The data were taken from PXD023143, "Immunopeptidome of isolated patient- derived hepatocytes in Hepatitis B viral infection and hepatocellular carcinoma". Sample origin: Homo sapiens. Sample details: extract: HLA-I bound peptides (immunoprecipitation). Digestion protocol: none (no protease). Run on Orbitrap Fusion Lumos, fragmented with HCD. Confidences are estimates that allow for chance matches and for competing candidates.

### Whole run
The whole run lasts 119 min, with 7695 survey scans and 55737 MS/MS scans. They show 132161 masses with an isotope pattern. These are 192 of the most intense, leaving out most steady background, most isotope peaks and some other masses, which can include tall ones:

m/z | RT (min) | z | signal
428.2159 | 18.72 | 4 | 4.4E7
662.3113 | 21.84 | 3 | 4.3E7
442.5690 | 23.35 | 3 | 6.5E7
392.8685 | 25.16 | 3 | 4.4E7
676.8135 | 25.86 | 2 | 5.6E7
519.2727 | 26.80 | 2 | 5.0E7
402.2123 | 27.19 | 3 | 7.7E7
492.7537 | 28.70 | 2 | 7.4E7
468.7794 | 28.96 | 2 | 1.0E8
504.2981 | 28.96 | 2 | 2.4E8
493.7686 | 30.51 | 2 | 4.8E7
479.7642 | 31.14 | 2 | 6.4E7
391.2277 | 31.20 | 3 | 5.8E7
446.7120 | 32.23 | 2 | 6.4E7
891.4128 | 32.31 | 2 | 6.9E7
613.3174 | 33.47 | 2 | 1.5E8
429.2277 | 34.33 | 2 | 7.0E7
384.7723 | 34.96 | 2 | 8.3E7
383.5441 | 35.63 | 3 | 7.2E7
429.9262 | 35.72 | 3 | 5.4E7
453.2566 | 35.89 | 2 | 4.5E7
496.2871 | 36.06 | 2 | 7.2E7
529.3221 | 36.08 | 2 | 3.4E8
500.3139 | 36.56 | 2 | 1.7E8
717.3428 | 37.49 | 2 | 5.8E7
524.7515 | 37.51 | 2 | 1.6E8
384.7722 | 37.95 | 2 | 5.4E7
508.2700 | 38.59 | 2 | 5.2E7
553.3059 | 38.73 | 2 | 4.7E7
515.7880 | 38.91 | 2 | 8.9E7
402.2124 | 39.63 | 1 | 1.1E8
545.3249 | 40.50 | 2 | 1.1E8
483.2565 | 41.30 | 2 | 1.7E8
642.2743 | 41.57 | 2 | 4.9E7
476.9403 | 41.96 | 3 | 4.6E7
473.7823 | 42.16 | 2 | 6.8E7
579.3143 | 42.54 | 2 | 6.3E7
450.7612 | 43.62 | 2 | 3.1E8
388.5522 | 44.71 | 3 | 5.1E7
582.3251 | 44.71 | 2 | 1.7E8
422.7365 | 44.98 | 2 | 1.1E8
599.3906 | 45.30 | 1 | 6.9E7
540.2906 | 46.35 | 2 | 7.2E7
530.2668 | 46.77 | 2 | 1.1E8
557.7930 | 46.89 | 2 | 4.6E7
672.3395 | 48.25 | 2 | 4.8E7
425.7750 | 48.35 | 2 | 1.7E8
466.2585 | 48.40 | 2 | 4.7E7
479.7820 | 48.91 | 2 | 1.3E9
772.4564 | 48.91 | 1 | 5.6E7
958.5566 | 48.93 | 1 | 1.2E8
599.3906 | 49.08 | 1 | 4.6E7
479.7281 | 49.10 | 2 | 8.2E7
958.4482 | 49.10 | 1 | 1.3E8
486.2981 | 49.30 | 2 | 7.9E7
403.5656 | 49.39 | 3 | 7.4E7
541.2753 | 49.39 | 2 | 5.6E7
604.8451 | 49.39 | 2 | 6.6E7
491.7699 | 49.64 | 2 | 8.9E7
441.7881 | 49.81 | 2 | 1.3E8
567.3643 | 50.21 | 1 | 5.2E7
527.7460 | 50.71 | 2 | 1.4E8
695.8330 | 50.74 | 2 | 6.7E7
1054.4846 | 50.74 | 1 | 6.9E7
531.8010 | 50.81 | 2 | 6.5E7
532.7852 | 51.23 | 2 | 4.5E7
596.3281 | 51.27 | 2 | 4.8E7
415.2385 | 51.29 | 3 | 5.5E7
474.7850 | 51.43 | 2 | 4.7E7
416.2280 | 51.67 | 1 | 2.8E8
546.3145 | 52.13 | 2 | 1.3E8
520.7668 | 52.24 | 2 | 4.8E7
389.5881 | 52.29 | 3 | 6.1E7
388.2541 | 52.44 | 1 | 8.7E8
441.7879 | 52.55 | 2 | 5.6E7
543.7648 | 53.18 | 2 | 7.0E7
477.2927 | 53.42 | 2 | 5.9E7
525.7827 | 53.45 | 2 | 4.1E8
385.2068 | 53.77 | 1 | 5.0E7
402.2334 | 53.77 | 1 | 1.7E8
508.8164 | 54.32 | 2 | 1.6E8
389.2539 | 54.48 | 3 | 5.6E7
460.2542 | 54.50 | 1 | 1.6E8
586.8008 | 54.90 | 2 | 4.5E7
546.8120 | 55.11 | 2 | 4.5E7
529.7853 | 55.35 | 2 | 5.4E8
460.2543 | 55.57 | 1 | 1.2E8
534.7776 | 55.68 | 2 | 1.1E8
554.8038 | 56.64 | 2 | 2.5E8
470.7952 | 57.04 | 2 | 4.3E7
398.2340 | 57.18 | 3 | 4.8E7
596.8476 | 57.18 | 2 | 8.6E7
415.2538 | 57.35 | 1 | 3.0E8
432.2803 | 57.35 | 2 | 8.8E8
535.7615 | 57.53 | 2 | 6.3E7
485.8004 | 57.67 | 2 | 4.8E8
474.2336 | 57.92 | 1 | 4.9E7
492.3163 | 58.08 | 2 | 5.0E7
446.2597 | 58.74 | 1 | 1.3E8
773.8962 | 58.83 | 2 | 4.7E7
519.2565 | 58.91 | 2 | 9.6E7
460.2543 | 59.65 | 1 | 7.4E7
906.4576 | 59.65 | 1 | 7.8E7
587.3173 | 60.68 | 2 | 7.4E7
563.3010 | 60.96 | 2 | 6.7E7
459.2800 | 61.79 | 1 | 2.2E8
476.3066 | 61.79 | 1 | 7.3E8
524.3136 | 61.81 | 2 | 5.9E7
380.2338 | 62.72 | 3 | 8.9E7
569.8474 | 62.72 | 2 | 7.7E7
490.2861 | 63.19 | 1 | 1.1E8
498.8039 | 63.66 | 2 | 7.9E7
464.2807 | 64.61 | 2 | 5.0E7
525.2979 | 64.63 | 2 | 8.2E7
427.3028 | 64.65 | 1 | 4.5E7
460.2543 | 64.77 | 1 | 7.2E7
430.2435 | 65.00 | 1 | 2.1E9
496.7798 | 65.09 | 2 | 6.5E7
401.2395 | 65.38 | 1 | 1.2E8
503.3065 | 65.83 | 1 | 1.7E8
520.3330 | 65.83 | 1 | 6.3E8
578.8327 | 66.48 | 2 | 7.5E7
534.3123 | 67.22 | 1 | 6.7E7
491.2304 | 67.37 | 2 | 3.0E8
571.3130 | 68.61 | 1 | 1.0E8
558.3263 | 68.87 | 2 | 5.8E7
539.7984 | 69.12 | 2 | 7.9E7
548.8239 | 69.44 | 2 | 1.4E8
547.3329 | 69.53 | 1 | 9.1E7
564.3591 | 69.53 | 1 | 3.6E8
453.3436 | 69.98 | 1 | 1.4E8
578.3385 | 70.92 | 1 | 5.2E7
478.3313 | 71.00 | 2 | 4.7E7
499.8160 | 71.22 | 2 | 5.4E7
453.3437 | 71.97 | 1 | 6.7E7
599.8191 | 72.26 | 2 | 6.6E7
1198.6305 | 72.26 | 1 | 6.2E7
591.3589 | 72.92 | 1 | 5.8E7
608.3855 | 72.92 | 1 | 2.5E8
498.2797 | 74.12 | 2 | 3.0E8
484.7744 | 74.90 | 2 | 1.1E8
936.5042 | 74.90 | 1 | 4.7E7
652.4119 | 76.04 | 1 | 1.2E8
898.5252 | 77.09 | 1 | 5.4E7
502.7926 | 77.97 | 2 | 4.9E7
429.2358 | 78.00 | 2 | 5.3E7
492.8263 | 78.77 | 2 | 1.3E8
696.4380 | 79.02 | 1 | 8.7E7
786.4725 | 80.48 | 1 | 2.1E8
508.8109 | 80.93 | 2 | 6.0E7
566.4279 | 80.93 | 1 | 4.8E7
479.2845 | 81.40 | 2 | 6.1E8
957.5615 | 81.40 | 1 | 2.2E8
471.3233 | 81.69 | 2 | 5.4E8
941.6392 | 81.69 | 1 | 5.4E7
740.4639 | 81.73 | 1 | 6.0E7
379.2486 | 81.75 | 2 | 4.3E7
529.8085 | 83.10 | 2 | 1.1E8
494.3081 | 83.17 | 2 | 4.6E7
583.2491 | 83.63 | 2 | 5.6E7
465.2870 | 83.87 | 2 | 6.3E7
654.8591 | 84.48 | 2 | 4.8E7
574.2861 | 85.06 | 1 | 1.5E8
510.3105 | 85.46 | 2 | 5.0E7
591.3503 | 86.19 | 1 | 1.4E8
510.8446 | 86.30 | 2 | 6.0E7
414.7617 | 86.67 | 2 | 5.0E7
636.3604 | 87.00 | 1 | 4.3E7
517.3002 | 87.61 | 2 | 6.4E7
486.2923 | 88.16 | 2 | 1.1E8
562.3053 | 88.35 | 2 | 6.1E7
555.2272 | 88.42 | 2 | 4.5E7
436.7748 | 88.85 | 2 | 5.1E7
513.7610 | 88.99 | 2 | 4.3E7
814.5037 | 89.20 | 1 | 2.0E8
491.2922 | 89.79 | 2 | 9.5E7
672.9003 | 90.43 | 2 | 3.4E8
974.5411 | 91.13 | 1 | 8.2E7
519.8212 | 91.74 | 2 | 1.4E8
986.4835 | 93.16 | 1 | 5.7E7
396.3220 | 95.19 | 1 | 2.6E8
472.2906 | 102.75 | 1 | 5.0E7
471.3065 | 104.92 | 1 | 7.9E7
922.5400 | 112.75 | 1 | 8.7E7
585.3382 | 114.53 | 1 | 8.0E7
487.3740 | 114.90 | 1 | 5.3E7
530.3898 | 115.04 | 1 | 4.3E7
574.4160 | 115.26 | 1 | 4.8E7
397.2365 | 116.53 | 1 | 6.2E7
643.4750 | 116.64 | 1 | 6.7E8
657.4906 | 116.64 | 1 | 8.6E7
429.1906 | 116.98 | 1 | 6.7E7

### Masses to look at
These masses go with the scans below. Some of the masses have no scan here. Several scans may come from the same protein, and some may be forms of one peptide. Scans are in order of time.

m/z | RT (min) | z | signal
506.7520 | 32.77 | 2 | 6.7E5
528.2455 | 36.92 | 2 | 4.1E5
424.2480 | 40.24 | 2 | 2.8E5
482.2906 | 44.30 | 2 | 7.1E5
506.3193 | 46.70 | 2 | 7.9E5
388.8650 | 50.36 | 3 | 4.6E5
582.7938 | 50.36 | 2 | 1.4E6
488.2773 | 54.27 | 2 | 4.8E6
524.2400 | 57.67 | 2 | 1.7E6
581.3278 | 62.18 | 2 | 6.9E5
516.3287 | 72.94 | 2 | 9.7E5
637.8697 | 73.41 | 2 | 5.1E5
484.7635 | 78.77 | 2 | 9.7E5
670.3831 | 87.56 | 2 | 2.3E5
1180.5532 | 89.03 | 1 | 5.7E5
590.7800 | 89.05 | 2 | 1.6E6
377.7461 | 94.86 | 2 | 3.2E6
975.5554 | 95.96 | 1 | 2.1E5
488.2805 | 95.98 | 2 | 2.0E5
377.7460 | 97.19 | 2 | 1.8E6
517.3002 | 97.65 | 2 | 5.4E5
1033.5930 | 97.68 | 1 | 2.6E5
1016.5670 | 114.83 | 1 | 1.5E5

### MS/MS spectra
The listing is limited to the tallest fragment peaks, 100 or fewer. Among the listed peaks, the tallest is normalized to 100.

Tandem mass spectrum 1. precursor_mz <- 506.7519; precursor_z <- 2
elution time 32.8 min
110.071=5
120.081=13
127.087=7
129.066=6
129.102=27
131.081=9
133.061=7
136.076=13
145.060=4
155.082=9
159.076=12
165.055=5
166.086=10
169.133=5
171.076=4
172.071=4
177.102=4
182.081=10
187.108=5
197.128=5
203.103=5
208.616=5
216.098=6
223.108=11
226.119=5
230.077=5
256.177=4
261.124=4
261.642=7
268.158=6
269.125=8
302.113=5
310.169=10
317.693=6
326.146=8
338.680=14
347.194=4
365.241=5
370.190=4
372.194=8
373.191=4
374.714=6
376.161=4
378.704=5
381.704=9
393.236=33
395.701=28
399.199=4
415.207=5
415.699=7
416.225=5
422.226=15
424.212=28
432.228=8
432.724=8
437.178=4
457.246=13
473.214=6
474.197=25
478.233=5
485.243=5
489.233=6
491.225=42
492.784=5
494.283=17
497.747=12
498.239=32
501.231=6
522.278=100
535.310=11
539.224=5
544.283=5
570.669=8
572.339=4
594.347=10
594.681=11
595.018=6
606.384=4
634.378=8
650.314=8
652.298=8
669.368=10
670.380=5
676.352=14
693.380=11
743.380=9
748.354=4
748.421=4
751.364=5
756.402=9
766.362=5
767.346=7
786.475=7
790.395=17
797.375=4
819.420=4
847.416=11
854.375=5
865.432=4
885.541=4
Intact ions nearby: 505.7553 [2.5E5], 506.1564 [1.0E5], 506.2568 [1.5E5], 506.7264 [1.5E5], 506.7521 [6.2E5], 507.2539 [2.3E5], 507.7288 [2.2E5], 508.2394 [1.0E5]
Interpretation: RVHEPGNGF
P(correct): 99%
Alternatives: none close
Ion assignments: 110.071 immonium H, 120.081 immonium F, 127.087 int(PG-CO), 155.082 int(PG), 166.086 y1, 172.071 int(GN), 223.108 y2, 256.177 b2, 261.642 b4(2+), 269.125 int(PGN), 310.169 b5(2+), 326.146 int(PGNG), 338.680 b6(2+), 365.241 a3, 376.161 y4-H2O, 393.236 b3, 395.701 b7(2+), 415.207 b8-H2O(2+), 415.699 b8-NH3(2+), 424.212 b8(2+), 474.197 y5-NH3, 491.225 y5, 494.283 a4, 497.747 parent-H2O(2+), 498.239 parent-NH3(2+), 522.278 b4, 676.352 b6, 790.395 b7, 819.420 a8, 847.416 b8

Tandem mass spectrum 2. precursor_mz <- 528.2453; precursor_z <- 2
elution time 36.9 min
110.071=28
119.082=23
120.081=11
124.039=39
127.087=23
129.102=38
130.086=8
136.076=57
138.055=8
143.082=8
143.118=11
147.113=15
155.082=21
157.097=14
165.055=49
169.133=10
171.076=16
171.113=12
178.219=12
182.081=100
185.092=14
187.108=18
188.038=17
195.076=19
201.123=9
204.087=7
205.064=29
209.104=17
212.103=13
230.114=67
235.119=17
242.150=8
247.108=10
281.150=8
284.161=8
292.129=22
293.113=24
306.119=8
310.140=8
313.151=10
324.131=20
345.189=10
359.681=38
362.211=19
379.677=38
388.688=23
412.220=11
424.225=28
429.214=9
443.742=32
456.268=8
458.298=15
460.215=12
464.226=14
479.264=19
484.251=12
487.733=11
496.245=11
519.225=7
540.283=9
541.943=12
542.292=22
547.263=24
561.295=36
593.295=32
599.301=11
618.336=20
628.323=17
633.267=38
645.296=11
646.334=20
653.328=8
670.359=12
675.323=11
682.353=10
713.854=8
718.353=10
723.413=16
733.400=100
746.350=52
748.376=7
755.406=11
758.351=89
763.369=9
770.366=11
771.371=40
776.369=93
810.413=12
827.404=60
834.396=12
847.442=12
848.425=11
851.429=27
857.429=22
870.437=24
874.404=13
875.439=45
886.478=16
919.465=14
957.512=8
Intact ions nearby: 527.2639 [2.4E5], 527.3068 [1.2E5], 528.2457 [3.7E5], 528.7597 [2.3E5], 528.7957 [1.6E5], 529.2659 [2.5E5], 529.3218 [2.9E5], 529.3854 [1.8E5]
Interpretation: GM(+15.99)ADKNIQY
P(correct): 99%
Alternatives: none close
Ion assignments: 136.076 immonium Y, 182.081 y1, 205.064 b2, 212.103 b3-CH4SO, 292.129 y2-H2O, 293.113 y2-NH3, 310.140 y2, 496.245 parent-CH4SO(2+), 519.225 b5, 633.267 b6, 682.353 b7-CH4SO, 718.353 a7, 746.350 b7, 763.369 y6-NH3, 810.413 b8-CH4SO, 834.396 y7-NH3, 851.429 y7, 874.404 b8
Probable co-eluting peptide: TQPHPNTVY [z=2] - 230.114 b2, 281.150 y2, 464.226 b4, 593.295 y5, 675.323 b6, 776.369 b7, 827.404 y7, 875.439 b8

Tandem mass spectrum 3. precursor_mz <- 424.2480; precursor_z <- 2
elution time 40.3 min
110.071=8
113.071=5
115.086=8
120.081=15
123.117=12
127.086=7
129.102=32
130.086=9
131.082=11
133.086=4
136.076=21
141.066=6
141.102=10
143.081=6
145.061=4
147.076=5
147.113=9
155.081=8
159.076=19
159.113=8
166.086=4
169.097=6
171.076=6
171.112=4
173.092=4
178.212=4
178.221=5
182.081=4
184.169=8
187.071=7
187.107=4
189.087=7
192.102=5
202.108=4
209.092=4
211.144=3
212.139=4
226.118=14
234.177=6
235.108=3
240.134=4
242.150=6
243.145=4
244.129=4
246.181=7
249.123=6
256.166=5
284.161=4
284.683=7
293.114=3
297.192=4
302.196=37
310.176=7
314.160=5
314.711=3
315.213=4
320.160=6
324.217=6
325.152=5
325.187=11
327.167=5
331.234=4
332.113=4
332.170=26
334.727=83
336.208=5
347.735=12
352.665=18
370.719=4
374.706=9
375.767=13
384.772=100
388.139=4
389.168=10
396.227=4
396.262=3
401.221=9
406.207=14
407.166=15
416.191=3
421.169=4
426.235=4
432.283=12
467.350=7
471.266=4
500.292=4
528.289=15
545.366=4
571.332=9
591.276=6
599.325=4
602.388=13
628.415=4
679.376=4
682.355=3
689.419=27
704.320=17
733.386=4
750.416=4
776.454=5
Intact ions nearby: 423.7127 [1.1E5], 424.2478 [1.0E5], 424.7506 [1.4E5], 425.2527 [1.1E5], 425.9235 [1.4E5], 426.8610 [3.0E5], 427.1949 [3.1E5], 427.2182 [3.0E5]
Interpretation: ASSGLSVVK
P(correct): 90%
Alternatives: none close
Ion assignments: 129.102 y1-H2O, 130.086 y1-NH3, 131.082 a2, 141.066 b2-H2O, 147.113 y1, 159.076 b2, 246.181 y2, 336.208 y7-H2O(2+), 432.283 y4, 545.366 y5, 602.388 y6, 689.419 y7, 776.454 y8

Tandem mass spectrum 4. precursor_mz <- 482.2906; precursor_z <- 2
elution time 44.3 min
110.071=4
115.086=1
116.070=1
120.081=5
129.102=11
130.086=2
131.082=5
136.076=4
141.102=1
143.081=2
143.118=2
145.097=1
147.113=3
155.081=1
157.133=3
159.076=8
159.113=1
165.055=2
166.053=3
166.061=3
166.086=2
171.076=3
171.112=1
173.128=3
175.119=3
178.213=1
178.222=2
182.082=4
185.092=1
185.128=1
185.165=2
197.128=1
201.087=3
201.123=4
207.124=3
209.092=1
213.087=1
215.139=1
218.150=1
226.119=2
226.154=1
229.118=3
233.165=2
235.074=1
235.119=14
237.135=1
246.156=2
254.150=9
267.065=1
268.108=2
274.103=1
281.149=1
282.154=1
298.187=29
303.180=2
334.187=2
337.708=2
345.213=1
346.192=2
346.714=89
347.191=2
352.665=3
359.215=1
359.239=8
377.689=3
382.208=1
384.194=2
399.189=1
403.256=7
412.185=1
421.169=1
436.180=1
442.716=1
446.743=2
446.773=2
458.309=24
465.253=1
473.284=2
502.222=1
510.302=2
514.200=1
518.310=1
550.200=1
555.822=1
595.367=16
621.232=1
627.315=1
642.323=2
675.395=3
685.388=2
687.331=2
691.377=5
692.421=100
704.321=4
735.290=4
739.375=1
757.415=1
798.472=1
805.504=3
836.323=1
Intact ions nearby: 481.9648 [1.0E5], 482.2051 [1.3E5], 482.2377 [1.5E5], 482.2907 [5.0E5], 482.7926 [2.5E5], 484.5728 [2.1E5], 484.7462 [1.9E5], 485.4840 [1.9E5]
Interpretation: ASIPHVIAR
P(correct): 99%
Alternatives: none close
Ion assignments: 110.071 immonium H, 131.082 a2, 157.133 int(IA-CO), 159.076 b2, 173.128 int(SI-CO), 175.119 y1, 185.128 int(IA), 201.123 int(SI), 207.124 int(PH-CO), 235.119 int(PH), 237.135 int(HV), 246.156 y2, 254.150 b3-H2O, 298.187 y5(2+), 334.187 int(PHV), 346.714 y6(2+), 359.239 y3, 403.256 y7(2+), 446.773 y8(2+), 458.309 y4, 473.284 parent-H2O(2+), 518.310 int(PHVIA), 595.367 y5, 675.395 y6-NH3, 692.421 y6, 805.504 y7

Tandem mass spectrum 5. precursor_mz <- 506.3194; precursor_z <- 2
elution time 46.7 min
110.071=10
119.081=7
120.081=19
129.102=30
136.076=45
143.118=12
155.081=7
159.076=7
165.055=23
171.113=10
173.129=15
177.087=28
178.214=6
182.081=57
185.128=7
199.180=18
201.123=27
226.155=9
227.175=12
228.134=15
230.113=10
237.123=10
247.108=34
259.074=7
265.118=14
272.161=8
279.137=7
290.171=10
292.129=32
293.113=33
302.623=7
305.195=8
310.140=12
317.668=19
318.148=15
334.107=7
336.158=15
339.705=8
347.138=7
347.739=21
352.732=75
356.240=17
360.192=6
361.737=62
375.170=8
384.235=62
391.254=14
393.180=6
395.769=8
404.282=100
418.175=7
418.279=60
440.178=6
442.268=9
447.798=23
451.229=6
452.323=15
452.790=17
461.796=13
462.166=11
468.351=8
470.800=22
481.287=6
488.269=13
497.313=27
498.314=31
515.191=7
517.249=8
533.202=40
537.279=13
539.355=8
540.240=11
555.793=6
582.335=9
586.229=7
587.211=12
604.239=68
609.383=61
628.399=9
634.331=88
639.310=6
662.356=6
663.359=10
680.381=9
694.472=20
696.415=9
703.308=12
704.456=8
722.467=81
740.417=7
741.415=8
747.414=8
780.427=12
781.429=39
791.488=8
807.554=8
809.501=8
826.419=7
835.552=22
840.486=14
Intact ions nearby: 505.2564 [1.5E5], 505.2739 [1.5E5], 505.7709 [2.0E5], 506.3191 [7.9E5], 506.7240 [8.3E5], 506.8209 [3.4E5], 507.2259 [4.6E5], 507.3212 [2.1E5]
Interpretation: RQVPKLLSA
P(correct): 99%
Alternatives: none close
Ion assignments: 159.076 y2-H2O, 177.087 y2, 272.161 y3-H2O, 290.171 y3, 305.195 b5(2+), 352.732 b6-H2O(2+), 356.240 a3, 361.737 b6(2+), 384.235 b3, 418.279 b7(2+), 452.323 int(PKLL), 452.790 b8-H2O(2+), 461.796 b8(2+), 481.287 b4, 497.313 parent-H2O(2+), 539.355 int(PKLLS), 609.383 b5, 628.399 y6, 694.472 a6, 704.456 b6-H2O, 722.467 b6, 807.554 a7, 835.552 b7

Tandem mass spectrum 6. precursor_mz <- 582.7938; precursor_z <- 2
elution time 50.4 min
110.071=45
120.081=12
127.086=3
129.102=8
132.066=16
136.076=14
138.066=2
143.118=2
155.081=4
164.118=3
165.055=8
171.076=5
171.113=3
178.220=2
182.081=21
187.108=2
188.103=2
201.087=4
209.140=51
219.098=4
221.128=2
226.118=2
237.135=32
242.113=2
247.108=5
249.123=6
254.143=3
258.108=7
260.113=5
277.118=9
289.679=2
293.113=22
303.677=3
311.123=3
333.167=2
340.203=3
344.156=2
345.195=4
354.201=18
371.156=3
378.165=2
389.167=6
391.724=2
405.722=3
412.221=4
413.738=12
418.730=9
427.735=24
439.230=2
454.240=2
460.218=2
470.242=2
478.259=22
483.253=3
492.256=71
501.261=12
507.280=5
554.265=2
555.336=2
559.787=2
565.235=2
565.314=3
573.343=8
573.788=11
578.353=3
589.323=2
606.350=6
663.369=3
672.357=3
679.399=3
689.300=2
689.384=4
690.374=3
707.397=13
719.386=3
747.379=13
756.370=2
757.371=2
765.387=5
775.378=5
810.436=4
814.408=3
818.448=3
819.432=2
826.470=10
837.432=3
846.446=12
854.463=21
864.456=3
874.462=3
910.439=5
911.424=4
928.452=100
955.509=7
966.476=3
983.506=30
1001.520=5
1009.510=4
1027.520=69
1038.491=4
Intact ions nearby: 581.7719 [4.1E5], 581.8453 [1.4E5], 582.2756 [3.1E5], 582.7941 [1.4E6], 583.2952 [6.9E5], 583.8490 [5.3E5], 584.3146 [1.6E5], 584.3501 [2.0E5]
Interpretation: HVNRVTFEY
P(correct): 99%
Alternatives: none close
Ion assignments: 110.071 immonium H, 120.081 immonium F, 136.076 immonium Y, 182.081 y1, 209.140 a2, 221.128 int(TF-CO), 237.135 b2, 249.123 int(TF), 254.143 b4(2+), 277.118 int(FE), 293.113 y2-H2O, 303.677 b5(2+), 311.123 y2, 333.167 b3-H2O, 345.195 b6-H2O(2+), 354.201 b6(2+), 378.165 int(TFE), 418.730 b7-H2O(2+), 427.735 b7(2+), 483.253 b8-H2O(2+), 492.256 b8(2+), 507.280 b4, 573.788 parent-H2O(2+), 578.353 a5, 589.323 b5-NH3, 606.350 b5, 679.399 a6, 689.384 b6-H2O, 690.374 b6-NH3, 707.397 b6, 814.408 y6, 826.470 a7, 837.432 b7-NH3, 854.463 b7, 910.439 y7-H2O, 911.424 y7-NH3, 928.452 y7, 955.509 a8, 966.476 b8-NH3, 983.506 b8, 1009.510 y8-H2O, 1027.520 y8

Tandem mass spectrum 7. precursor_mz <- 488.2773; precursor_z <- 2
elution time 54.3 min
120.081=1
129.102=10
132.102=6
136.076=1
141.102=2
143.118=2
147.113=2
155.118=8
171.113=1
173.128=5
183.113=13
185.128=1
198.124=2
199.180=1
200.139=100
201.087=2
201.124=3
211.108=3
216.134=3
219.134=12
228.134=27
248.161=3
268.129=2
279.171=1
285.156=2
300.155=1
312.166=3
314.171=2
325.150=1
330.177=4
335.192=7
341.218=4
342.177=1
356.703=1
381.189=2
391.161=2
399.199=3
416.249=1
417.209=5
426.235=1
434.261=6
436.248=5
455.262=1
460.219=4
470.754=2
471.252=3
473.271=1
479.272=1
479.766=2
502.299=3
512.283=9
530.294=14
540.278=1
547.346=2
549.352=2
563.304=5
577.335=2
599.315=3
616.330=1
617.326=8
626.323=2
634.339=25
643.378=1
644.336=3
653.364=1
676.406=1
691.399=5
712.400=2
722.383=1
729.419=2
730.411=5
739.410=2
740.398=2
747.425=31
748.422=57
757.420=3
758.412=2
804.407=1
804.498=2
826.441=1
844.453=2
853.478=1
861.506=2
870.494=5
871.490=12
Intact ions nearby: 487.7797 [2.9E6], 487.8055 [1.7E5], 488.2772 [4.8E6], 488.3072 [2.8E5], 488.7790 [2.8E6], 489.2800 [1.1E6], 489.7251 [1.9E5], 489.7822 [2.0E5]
Interpretation: NLGGSKSISI
P(correct): 99%
Alternatives: none close
Ion assignments: 132.102 y1, 143.118 int(LG-CO), 171.113 int(LG), 198.124 int(SK-H2O), 200.139 a2, 201.124 y2-H2O, 211.108 b2-NH3, 216.134 int(SK), 219.134 y2, 228.134 b2, 268.129 b3-NH3, 285.156 b3, 325.150 b4-NH3, 330.177 int(GGSK), 342.177 b4, 416.249 int(SKSI), 479.272 parent-H2O(2+), 479.766 parent-NH3(2+), 540.278 b6-NH3, 547.346 y5, 626.323 b7-H2O, 644.336 b7, 691.399 y7, 730.411 y8-H2O, 739.410 b8-H2O, 740.398 b8-NH3, 748.422 y8, 757.420 b8, 826.441 b9-H2O, 844.453 b9, 861.506 y9
Probable co-eluting peptide: NLIAEVSTK [z=2] - 147.113 y1, 248.161 y2, 335.192 y3, 341.218 b3, 434.261 y4, 563.304 y5, 634.339 y6, 747.425 y7

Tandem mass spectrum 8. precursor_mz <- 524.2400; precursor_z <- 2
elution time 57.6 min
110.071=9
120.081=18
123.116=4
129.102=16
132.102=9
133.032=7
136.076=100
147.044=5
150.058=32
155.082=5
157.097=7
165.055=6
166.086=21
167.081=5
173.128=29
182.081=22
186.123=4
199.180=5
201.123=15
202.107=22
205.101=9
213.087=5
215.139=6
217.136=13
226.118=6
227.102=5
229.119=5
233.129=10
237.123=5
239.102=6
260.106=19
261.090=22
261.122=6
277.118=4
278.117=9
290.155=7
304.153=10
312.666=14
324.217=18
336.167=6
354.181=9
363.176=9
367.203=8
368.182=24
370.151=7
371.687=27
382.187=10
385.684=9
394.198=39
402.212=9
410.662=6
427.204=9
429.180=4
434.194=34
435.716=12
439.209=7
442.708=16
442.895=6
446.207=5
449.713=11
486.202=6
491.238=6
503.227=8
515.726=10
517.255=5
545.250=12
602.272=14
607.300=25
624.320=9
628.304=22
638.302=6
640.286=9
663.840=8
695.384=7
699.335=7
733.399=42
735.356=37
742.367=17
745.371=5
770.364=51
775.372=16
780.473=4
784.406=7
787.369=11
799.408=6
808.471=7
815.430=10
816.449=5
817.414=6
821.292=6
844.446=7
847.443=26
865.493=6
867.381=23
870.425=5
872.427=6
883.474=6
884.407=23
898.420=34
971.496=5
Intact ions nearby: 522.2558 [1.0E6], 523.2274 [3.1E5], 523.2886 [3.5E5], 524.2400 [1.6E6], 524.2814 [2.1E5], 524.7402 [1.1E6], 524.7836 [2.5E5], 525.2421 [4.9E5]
Interpretation: YPFHGPAQM
P(correct): 99%
Alternatives: none close
Ion assignments: 110.071 immonium H, 120.081 immonium F, 136.076 immonium Y, 150.058 y1, 226.118 int(GPA), 233.129 a2, 260.106 y2-H2O, 261.090 y2-NH3, 261.122 b2, 278.117 y2, 363.176 int(HGPA), 382.187 int(PFH), 385.684 b7(2+), 429.180 y4-NH3, 434.194 y8-NH3(2+), 439.209 int(PFHG), 442.708 y8(2+), 446.207 y4, 449.713 b8(2+), 486.202 y5-NH3, 503.227 y5, 515.726 parent-NH3(2+), 517.255 a4, 545.250 b4, 602.272 b5, 607.300 int(PFHGPA), 640.286 y6, 742.367 a7, 770.364 b7, 867.381 y8-NH3, 870.425 a8, 884.407 y8, 898.420 b8

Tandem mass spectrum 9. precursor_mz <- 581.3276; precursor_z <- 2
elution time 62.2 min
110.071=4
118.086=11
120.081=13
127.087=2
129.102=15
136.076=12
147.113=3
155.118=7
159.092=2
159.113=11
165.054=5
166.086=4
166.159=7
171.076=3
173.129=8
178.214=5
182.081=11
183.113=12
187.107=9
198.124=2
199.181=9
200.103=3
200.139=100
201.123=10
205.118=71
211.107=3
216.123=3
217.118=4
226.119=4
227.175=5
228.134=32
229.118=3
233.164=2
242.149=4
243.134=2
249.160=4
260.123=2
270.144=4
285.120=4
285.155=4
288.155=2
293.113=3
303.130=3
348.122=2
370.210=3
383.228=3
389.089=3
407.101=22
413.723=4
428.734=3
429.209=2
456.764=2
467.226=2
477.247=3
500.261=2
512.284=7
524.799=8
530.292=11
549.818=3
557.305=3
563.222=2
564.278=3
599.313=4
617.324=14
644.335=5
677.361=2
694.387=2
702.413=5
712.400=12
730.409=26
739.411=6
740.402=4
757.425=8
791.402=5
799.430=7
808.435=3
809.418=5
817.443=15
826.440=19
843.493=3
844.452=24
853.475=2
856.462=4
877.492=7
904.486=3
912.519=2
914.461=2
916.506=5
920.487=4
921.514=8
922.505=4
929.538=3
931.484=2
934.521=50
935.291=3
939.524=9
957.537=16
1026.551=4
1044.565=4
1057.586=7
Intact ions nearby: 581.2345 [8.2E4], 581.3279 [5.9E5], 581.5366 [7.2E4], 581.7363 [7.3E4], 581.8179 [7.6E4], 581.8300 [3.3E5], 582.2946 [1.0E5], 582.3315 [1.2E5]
Relative to scan 7, this peptide measures about 186.10 Da heavier. Shared peaks include scan 7's b2, b3, b7, b8 and b9. Moved by the same mass: scan 7's y7 to 877.492 (y9 here), y8 to 934.521 (y10 here).
Interpretation: NLGGSKSISISV
P(correct): 99%
Alternatives: none close
Ion assignments: 118.086 y1, 173.129 int(SI-CO), 183.113 int(SI-H2O), 187.107 y2-H2O, 200.139 a2, 201.123 int(SI), 205.118 y2, 211.107 b2-NH3, 228.134 b2, 270.144 int(SIS-H2O), 285.155 b3, 288.155 int(SIS), 370.210 b8-H2O(2+), 413.723 b9-H2O(2+), 429.209 b5, 557.305 b6, 644.335 b7, 739.411 b8-H2O, 757.425 b8, 826.440 b9-H2O, 844.452 b9, 877.492 y9, 916.506 y10-H2O, 929.538 a10, 934.521 y10, 939.524 b10-H2O, 957.537 b10, 1026.551 b11-H2O, 1044.565 b11

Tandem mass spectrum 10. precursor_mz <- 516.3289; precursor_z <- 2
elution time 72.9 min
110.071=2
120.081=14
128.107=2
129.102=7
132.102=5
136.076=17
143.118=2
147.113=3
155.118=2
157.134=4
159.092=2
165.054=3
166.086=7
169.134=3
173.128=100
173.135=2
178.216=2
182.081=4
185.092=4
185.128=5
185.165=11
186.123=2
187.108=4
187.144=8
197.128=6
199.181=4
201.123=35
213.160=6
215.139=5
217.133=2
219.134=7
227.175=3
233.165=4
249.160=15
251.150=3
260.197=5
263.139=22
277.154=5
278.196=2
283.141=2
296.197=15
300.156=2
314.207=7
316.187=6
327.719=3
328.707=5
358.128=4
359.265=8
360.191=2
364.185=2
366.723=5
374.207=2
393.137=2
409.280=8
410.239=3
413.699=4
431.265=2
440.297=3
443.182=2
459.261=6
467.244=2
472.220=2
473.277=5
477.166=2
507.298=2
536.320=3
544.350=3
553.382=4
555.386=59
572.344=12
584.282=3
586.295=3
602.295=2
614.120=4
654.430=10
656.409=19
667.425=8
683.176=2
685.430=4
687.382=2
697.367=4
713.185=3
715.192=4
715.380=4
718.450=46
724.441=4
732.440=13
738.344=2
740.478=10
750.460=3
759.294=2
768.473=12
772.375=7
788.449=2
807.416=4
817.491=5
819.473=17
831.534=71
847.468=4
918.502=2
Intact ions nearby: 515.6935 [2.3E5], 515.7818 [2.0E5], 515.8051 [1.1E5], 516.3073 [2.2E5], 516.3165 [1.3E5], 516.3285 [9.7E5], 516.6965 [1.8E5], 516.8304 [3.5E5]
Interpretation: SIIYPVVIK
P(correct): 99%
Alternatives: none close
Ion assignments: 129.102 y1-H2O, 136.076 immonium Y, 147.113 y1, 169.134 int(PV-CO), 173.128 a2, 185.165 int(VI-CO), 197.128 int(PV), 199.181 int(II-CO), 201.123 b2, 213.160 int(VI), 227.175 int(II), 249.160 int(IY-CO), 260.197 y2, 277.154 int(IY), 278.196 y5(2+), 296.197 b3-H2O, 314.207 b3, 359.265 y3, 360.191 int(YPV), 374.207 int(IYP), 409.280 int(PVVI), 459.261 b4-H2O, 473.277 int(IYPV), 555.386 y5, 718.450 y6, 831.534 y7
Probable co-eluting peptide: LADPVFRTL [z=2] - 132.102 y1, 185.128 b2, 300.156 b3, 536.320 y4, 732.440 y6, 847.468 y7, 918.502 y8

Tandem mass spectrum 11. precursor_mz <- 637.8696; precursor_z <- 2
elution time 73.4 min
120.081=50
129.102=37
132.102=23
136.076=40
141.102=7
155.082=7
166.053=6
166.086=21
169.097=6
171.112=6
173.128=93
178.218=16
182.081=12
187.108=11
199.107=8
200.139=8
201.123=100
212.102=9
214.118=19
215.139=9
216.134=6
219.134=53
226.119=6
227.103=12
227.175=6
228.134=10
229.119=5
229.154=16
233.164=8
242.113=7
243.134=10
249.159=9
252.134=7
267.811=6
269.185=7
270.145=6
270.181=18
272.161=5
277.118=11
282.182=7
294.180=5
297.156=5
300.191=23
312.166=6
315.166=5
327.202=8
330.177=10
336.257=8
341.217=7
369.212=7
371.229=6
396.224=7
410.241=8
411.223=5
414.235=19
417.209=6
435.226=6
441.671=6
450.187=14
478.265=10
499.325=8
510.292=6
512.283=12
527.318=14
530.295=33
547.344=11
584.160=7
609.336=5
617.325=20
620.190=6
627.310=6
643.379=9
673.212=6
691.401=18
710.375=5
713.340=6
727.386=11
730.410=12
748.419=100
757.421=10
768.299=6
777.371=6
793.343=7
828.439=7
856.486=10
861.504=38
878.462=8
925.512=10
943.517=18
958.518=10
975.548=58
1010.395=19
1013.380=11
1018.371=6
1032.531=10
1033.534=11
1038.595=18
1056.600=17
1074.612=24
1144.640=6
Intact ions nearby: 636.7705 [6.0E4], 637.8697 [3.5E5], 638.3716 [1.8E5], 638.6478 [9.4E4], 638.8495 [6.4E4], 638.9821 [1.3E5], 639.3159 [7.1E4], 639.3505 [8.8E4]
Compared with scan 7, the neutral mass is about 299.18 Da heavier. Recurring here: that scan's y1, y2, y5, y7, y8 and y9. Moved by the same mass: scan 7's b2 to 527.318 (b5 here), b7 to 943.517 (b10 here), b8 to 1056.600 (b11 here).
Interpretation: SLVNLGGSKSISI
P(correct): 99%
Alternatives: none close
Ion assignments: 132.102 y1, 171.112 int(LG), 173.128 a2, 200.139 int(NL-CO), 201.123 b2, 214.118 int(VN), 216.134 int(SK), 219.134 y2, 228.134 int(NL), 282.182 b3-H2O, 300.191 b3, 315.166 int(LGGS), 327.202 int(LVN), 330.177 int(GGSK), 396.224 b4-H2O, 414.235 b4, 499.325 a5, 510.292 b5-NH3, 527.318 b5, 547.344 y5, 691.401 y7, 730.410 y8-H2O, 748.419 y8, 856.486 b9, 861.504 y9, 925.512 b10-H2O, 943.517 b10, 958.518 y10-NH3, 975.548 y10, 1038.595 b11-H2O, 1056.600 b11, 1074.612 y11

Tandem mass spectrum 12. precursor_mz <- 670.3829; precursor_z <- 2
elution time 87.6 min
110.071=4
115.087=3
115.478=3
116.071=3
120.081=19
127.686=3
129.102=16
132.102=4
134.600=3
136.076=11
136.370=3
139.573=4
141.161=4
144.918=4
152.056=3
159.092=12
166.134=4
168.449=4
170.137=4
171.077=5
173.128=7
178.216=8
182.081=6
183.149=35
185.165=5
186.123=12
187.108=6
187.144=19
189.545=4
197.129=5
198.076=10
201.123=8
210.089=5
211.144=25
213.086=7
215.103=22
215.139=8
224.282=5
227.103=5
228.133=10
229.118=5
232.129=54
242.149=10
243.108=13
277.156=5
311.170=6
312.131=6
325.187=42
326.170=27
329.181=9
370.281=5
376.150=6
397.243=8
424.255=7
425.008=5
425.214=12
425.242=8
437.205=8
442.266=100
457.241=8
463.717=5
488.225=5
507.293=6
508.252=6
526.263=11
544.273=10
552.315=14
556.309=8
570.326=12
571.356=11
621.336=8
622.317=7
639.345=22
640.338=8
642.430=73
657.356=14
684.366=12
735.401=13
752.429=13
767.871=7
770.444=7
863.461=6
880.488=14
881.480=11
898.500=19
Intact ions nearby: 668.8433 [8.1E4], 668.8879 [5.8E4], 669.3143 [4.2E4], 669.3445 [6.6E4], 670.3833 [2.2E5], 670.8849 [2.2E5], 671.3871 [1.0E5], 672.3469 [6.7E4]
Interpretation: TINQSLLQPLNV
P(correct): 99%
Alternatives: none close
Ion assignments: 187.144 a2, 197.129 b2-H2O, 215.103 y2-NH3, 215.139 b2, 232.129 y2, 311.170 b3-H2O, 325.187 int(PLN), 329.181 b3, 424.255 y4-H2O, 425.242 y4-NH3, 442.266 y4, 457.241 b4, 526.263 b5-H2O, 544.273 b5, 570.326 y5, 639.345 b6-H2O, 657.356 b6, 752.429 b7-H2O, 770.444 b7, 880.488 b8-H2O, 881.480 b8-NH3, 898.500 b8

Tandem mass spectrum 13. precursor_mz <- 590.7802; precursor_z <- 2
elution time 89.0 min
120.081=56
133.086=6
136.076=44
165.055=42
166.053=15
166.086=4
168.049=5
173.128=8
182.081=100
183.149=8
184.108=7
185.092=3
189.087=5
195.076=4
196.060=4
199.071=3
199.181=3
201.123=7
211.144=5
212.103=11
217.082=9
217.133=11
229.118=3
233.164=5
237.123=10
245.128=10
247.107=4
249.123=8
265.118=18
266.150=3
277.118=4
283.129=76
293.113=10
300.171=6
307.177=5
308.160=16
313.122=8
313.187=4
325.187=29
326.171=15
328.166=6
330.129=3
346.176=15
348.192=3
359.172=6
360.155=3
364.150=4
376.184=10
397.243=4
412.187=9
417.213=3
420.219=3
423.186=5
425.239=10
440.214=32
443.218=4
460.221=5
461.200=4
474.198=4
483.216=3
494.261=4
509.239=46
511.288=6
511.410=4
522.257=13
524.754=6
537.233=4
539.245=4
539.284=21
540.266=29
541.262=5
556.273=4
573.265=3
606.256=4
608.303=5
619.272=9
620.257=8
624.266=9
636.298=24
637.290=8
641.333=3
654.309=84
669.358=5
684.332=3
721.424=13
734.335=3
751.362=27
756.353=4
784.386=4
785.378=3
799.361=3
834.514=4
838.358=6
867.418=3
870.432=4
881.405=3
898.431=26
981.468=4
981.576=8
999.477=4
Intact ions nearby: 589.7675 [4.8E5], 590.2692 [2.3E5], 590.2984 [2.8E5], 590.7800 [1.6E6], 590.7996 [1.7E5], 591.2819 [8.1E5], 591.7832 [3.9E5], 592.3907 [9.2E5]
Interpretation: NPIDVDPFTY
P(correct): 99%
Alternatives: none close
Ion assignments: 120.081 immonium F, 136.076 immonium Y, 182.081 y1, 183.149 int(PI-CO), 184.108 a2, 195.076 b2-NH3, 201.123 int(ID-CO), 211.144 int(PI), 212.103 b2, 217.133 int(PF-CO), 229.118 int(ID), 245.128 int(PF), 249.123 int(FT), 265.118 y2-H2O, 283.129 y2, 307.177 b3-H2O, 308.160 b3-NH3, 325.187 b3, 326.171 int(PID), 328.166 int(PFT-H2O), 330.129 int(DVD), 346.176 int(PFT), 360.155 int(DPF), 412.187 y3-H2O, 423.186 b4-NH3, 425.239 int(PIDV), 440.214 b4, 461.200 int(DPFT), 509.239 y4-H2O, 511.288 a5, 522.257 b5-NH3, 539.284 b5, 540.266 int(PIDVD), 624.266 y5-H2O, 636.298 b6-H2O, 654.309 b6, 734.335 b7-NH3, 751.362 b7, 838.358 y7-H2O, 870.432 a8, 881.405 b8-NH3, 898.431 b8, 981.468 b9-H2O, 999.477 b9

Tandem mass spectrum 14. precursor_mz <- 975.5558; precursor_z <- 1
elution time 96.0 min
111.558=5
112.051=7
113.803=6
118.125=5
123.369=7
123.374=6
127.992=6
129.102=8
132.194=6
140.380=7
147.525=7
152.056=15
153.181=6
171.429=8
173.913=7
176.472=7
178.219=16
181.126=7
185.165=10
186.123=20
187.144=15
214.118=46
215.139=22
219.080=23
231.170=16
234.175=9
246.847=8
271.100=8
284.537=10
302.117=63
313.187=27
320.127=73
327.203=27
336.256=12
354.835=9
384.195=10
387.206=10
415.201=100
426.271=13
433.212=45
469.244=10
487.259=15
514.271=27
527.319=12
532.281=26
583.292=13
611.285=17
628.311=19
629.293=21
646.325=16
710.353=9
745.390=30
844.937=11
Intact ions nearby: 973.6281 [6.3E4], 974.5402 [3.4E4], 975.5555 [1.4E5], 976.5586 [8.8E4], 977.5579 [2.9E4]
Interpretation: SMTLVNVLV
P(correct): 99%
Alternatives: none close
Ion assignments: 186.123 int(VN-CO), 187.144 int(TL-CO), 214.118 int(VN), 215.139 int(TL), 219.080 b2, 231.170 y2, 313.187 int(VNV), 320.127 b3, 327.203 int(LVN), 415.201 b4-H2O, 426.271 y4-H2O, 433.212 b4, 514.271 b5-H2O, 532.281 b5, 628.311 b6-H2O, 629.293 b6-NH3, 646.325 b6, 745.390 b7

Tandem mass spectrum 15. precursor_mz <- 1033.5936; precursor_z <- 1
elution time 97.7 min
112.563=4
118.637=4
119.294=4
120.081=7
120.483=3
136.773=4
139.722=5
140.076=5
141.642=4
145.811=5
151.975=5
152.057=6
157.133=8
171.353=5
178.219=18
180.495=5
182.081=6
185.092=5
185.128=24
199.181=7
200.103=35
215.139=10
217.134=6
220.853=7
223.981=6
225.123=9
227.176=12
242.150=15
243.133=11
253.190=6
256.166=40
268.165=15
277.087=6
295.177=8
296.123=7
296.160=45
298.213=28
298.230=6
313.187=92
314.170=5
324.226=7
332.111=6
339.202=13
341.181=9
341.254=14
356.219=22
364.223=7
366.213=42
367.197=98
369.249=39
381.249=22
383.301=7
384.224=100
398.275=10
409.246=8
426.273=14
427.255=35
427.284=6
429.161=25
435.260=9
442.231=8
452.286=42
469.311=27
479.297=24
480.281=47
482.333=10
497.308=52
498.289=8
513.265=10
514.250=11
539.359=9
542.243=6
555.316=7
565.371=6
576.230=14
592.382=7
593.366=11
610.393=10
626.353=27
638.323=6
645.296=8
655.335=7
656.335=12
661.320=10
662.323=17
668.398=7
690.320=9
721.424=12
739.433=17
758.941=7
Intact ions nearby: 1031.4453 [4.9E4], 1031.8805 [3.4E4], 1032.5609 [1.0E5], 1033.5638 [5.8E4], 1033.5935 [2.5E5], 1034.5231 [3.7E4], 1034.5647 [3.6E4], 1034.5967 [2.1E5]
Interpretation: QALALIELY
P(correct): 99%
Alternatives: none close
Ion assignments: 182.081 y1, 200.103 b2, 256.166 int(ALA), 298.213 int(LAL), 313.187 b3, 356.219 int(LIE), 366.213 b4-H2O, 367.197 b4-NH3, 369.249 int(ALAL), 384.224 b4, 427.255 int(ALIE), 469.311 a5, 479.297 b5-H2O, 480.281 b5-NH3, 497.308 b5, 592.382 b6-H2O, 593.366 b6-NH3, 610.393 b6, 739.433 b7

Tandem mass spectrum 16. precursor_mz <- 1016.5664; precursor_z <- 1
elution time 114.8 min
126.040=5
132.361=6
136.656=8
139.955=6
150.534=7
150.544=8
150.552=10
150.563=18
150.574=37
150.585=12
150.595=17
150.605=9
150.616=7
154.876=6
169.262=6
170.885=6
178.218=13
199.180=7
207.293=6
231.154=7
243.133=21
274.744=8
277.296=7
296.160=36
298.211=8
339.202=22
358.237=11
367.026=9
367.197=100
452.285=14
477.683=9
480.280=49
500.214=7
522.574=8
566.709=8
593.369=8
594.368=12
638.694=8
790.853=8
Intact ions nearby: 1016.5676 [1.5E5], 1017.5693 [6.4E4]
Against scan 15, this peptide measures about 17.03 Da lighter. Shifted by that mass: that scan's b3 to 296.160, b4 to 367.197, b5 to 480.280, b6 to 593.369.
Interpretation: (-17.03)-QALALIELY
P(correct): 99%
Alternatives: none close
Ion assignments: 296.160 b3, 298.211 int(LAL), 339.202 a4, 367.197 b4, 452.285 a5, 480.280 b5, 593.369 b6

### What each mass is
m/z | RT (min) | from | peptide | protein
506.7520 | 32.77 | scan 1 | RVHEPGNGF | CRHBP
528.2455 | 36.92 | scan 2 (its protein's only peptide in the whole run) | GM(+15.99)ADKNIQY | SNX30 (rests on one peptide)
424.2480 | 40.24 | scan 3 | ASSGLSVVK | CHD8
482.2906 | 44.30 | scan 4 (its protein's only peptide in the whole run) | ASIPHVIAR | ACTR8 (rests on one peptide)
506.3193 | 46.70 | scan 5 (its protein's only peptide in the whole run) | RQVPKLLSA | EIF2B3 (rests on one peptide)
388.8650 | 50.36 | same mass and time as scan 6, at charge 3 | HVNRVTFEY | CRHBP
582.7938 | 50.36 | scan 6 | HVNRVTFEY | CRHBP
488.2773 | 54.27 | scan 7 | NLGGSKSISI | KRT1 (or a close relative), a contaminant
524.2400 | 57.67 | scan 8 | YPFHGPAQM | CRHBP
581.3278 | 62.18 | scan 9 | NLGGSKSISISV | KRT1 (or a close relative), a contaminant
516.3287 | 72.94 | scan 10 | SIIYPVVIK | CRHBP
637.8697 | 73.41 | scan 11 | SLVNLGGSKSISI | KRT1 (or a close relative), a contaminant
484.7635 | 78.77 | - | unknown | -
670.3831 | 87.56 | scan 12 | TINQSLLQPLNV | KRT1 (or a close relative), a contaminant
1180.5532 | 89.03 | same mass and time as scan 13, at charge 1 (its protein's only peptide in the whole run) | NPIDVDPFTY | OSGIN1 (rests on one peptide)
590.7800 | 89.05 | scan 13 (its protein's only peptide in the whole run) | NPIDVDPFTY | OSGIN1 (rests on one peptide)
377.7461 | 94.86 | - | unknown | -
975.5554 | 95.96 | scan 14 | SMTLVNVLV | ARMC8
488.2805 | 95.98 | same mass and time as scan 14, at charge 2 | SMTLVNVLV | ARMC8
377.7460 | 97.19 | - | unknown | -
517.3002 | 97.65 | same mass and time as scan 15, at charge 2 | QALALIELY | AHCYL1 (or a close relative)
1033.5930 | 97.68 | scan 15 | QALALIELY | AHCYL1 (or a close relative)
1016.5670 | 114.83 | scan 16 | (-17.03)-QALALIELY | AHCYL1 (or a close relative)

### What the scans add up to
- Scans 1, 6, 8 and 10: 4 peptides of Corticotropin-releasing factor-binding protein (CRHBP, P24387). These scans cover residues 162-170, 208-216, 265-273 and 290-298 of its 322 residues.
- Scans 7, 9, 11 and 12: 4 peptides of Keratin, type II cytoskeletal 1 (KRT1, P04264), a common contaminant. These scans cover residues 66-80 and 156-167 of its 644 residues. 1 of the peptides could also come from a close relative.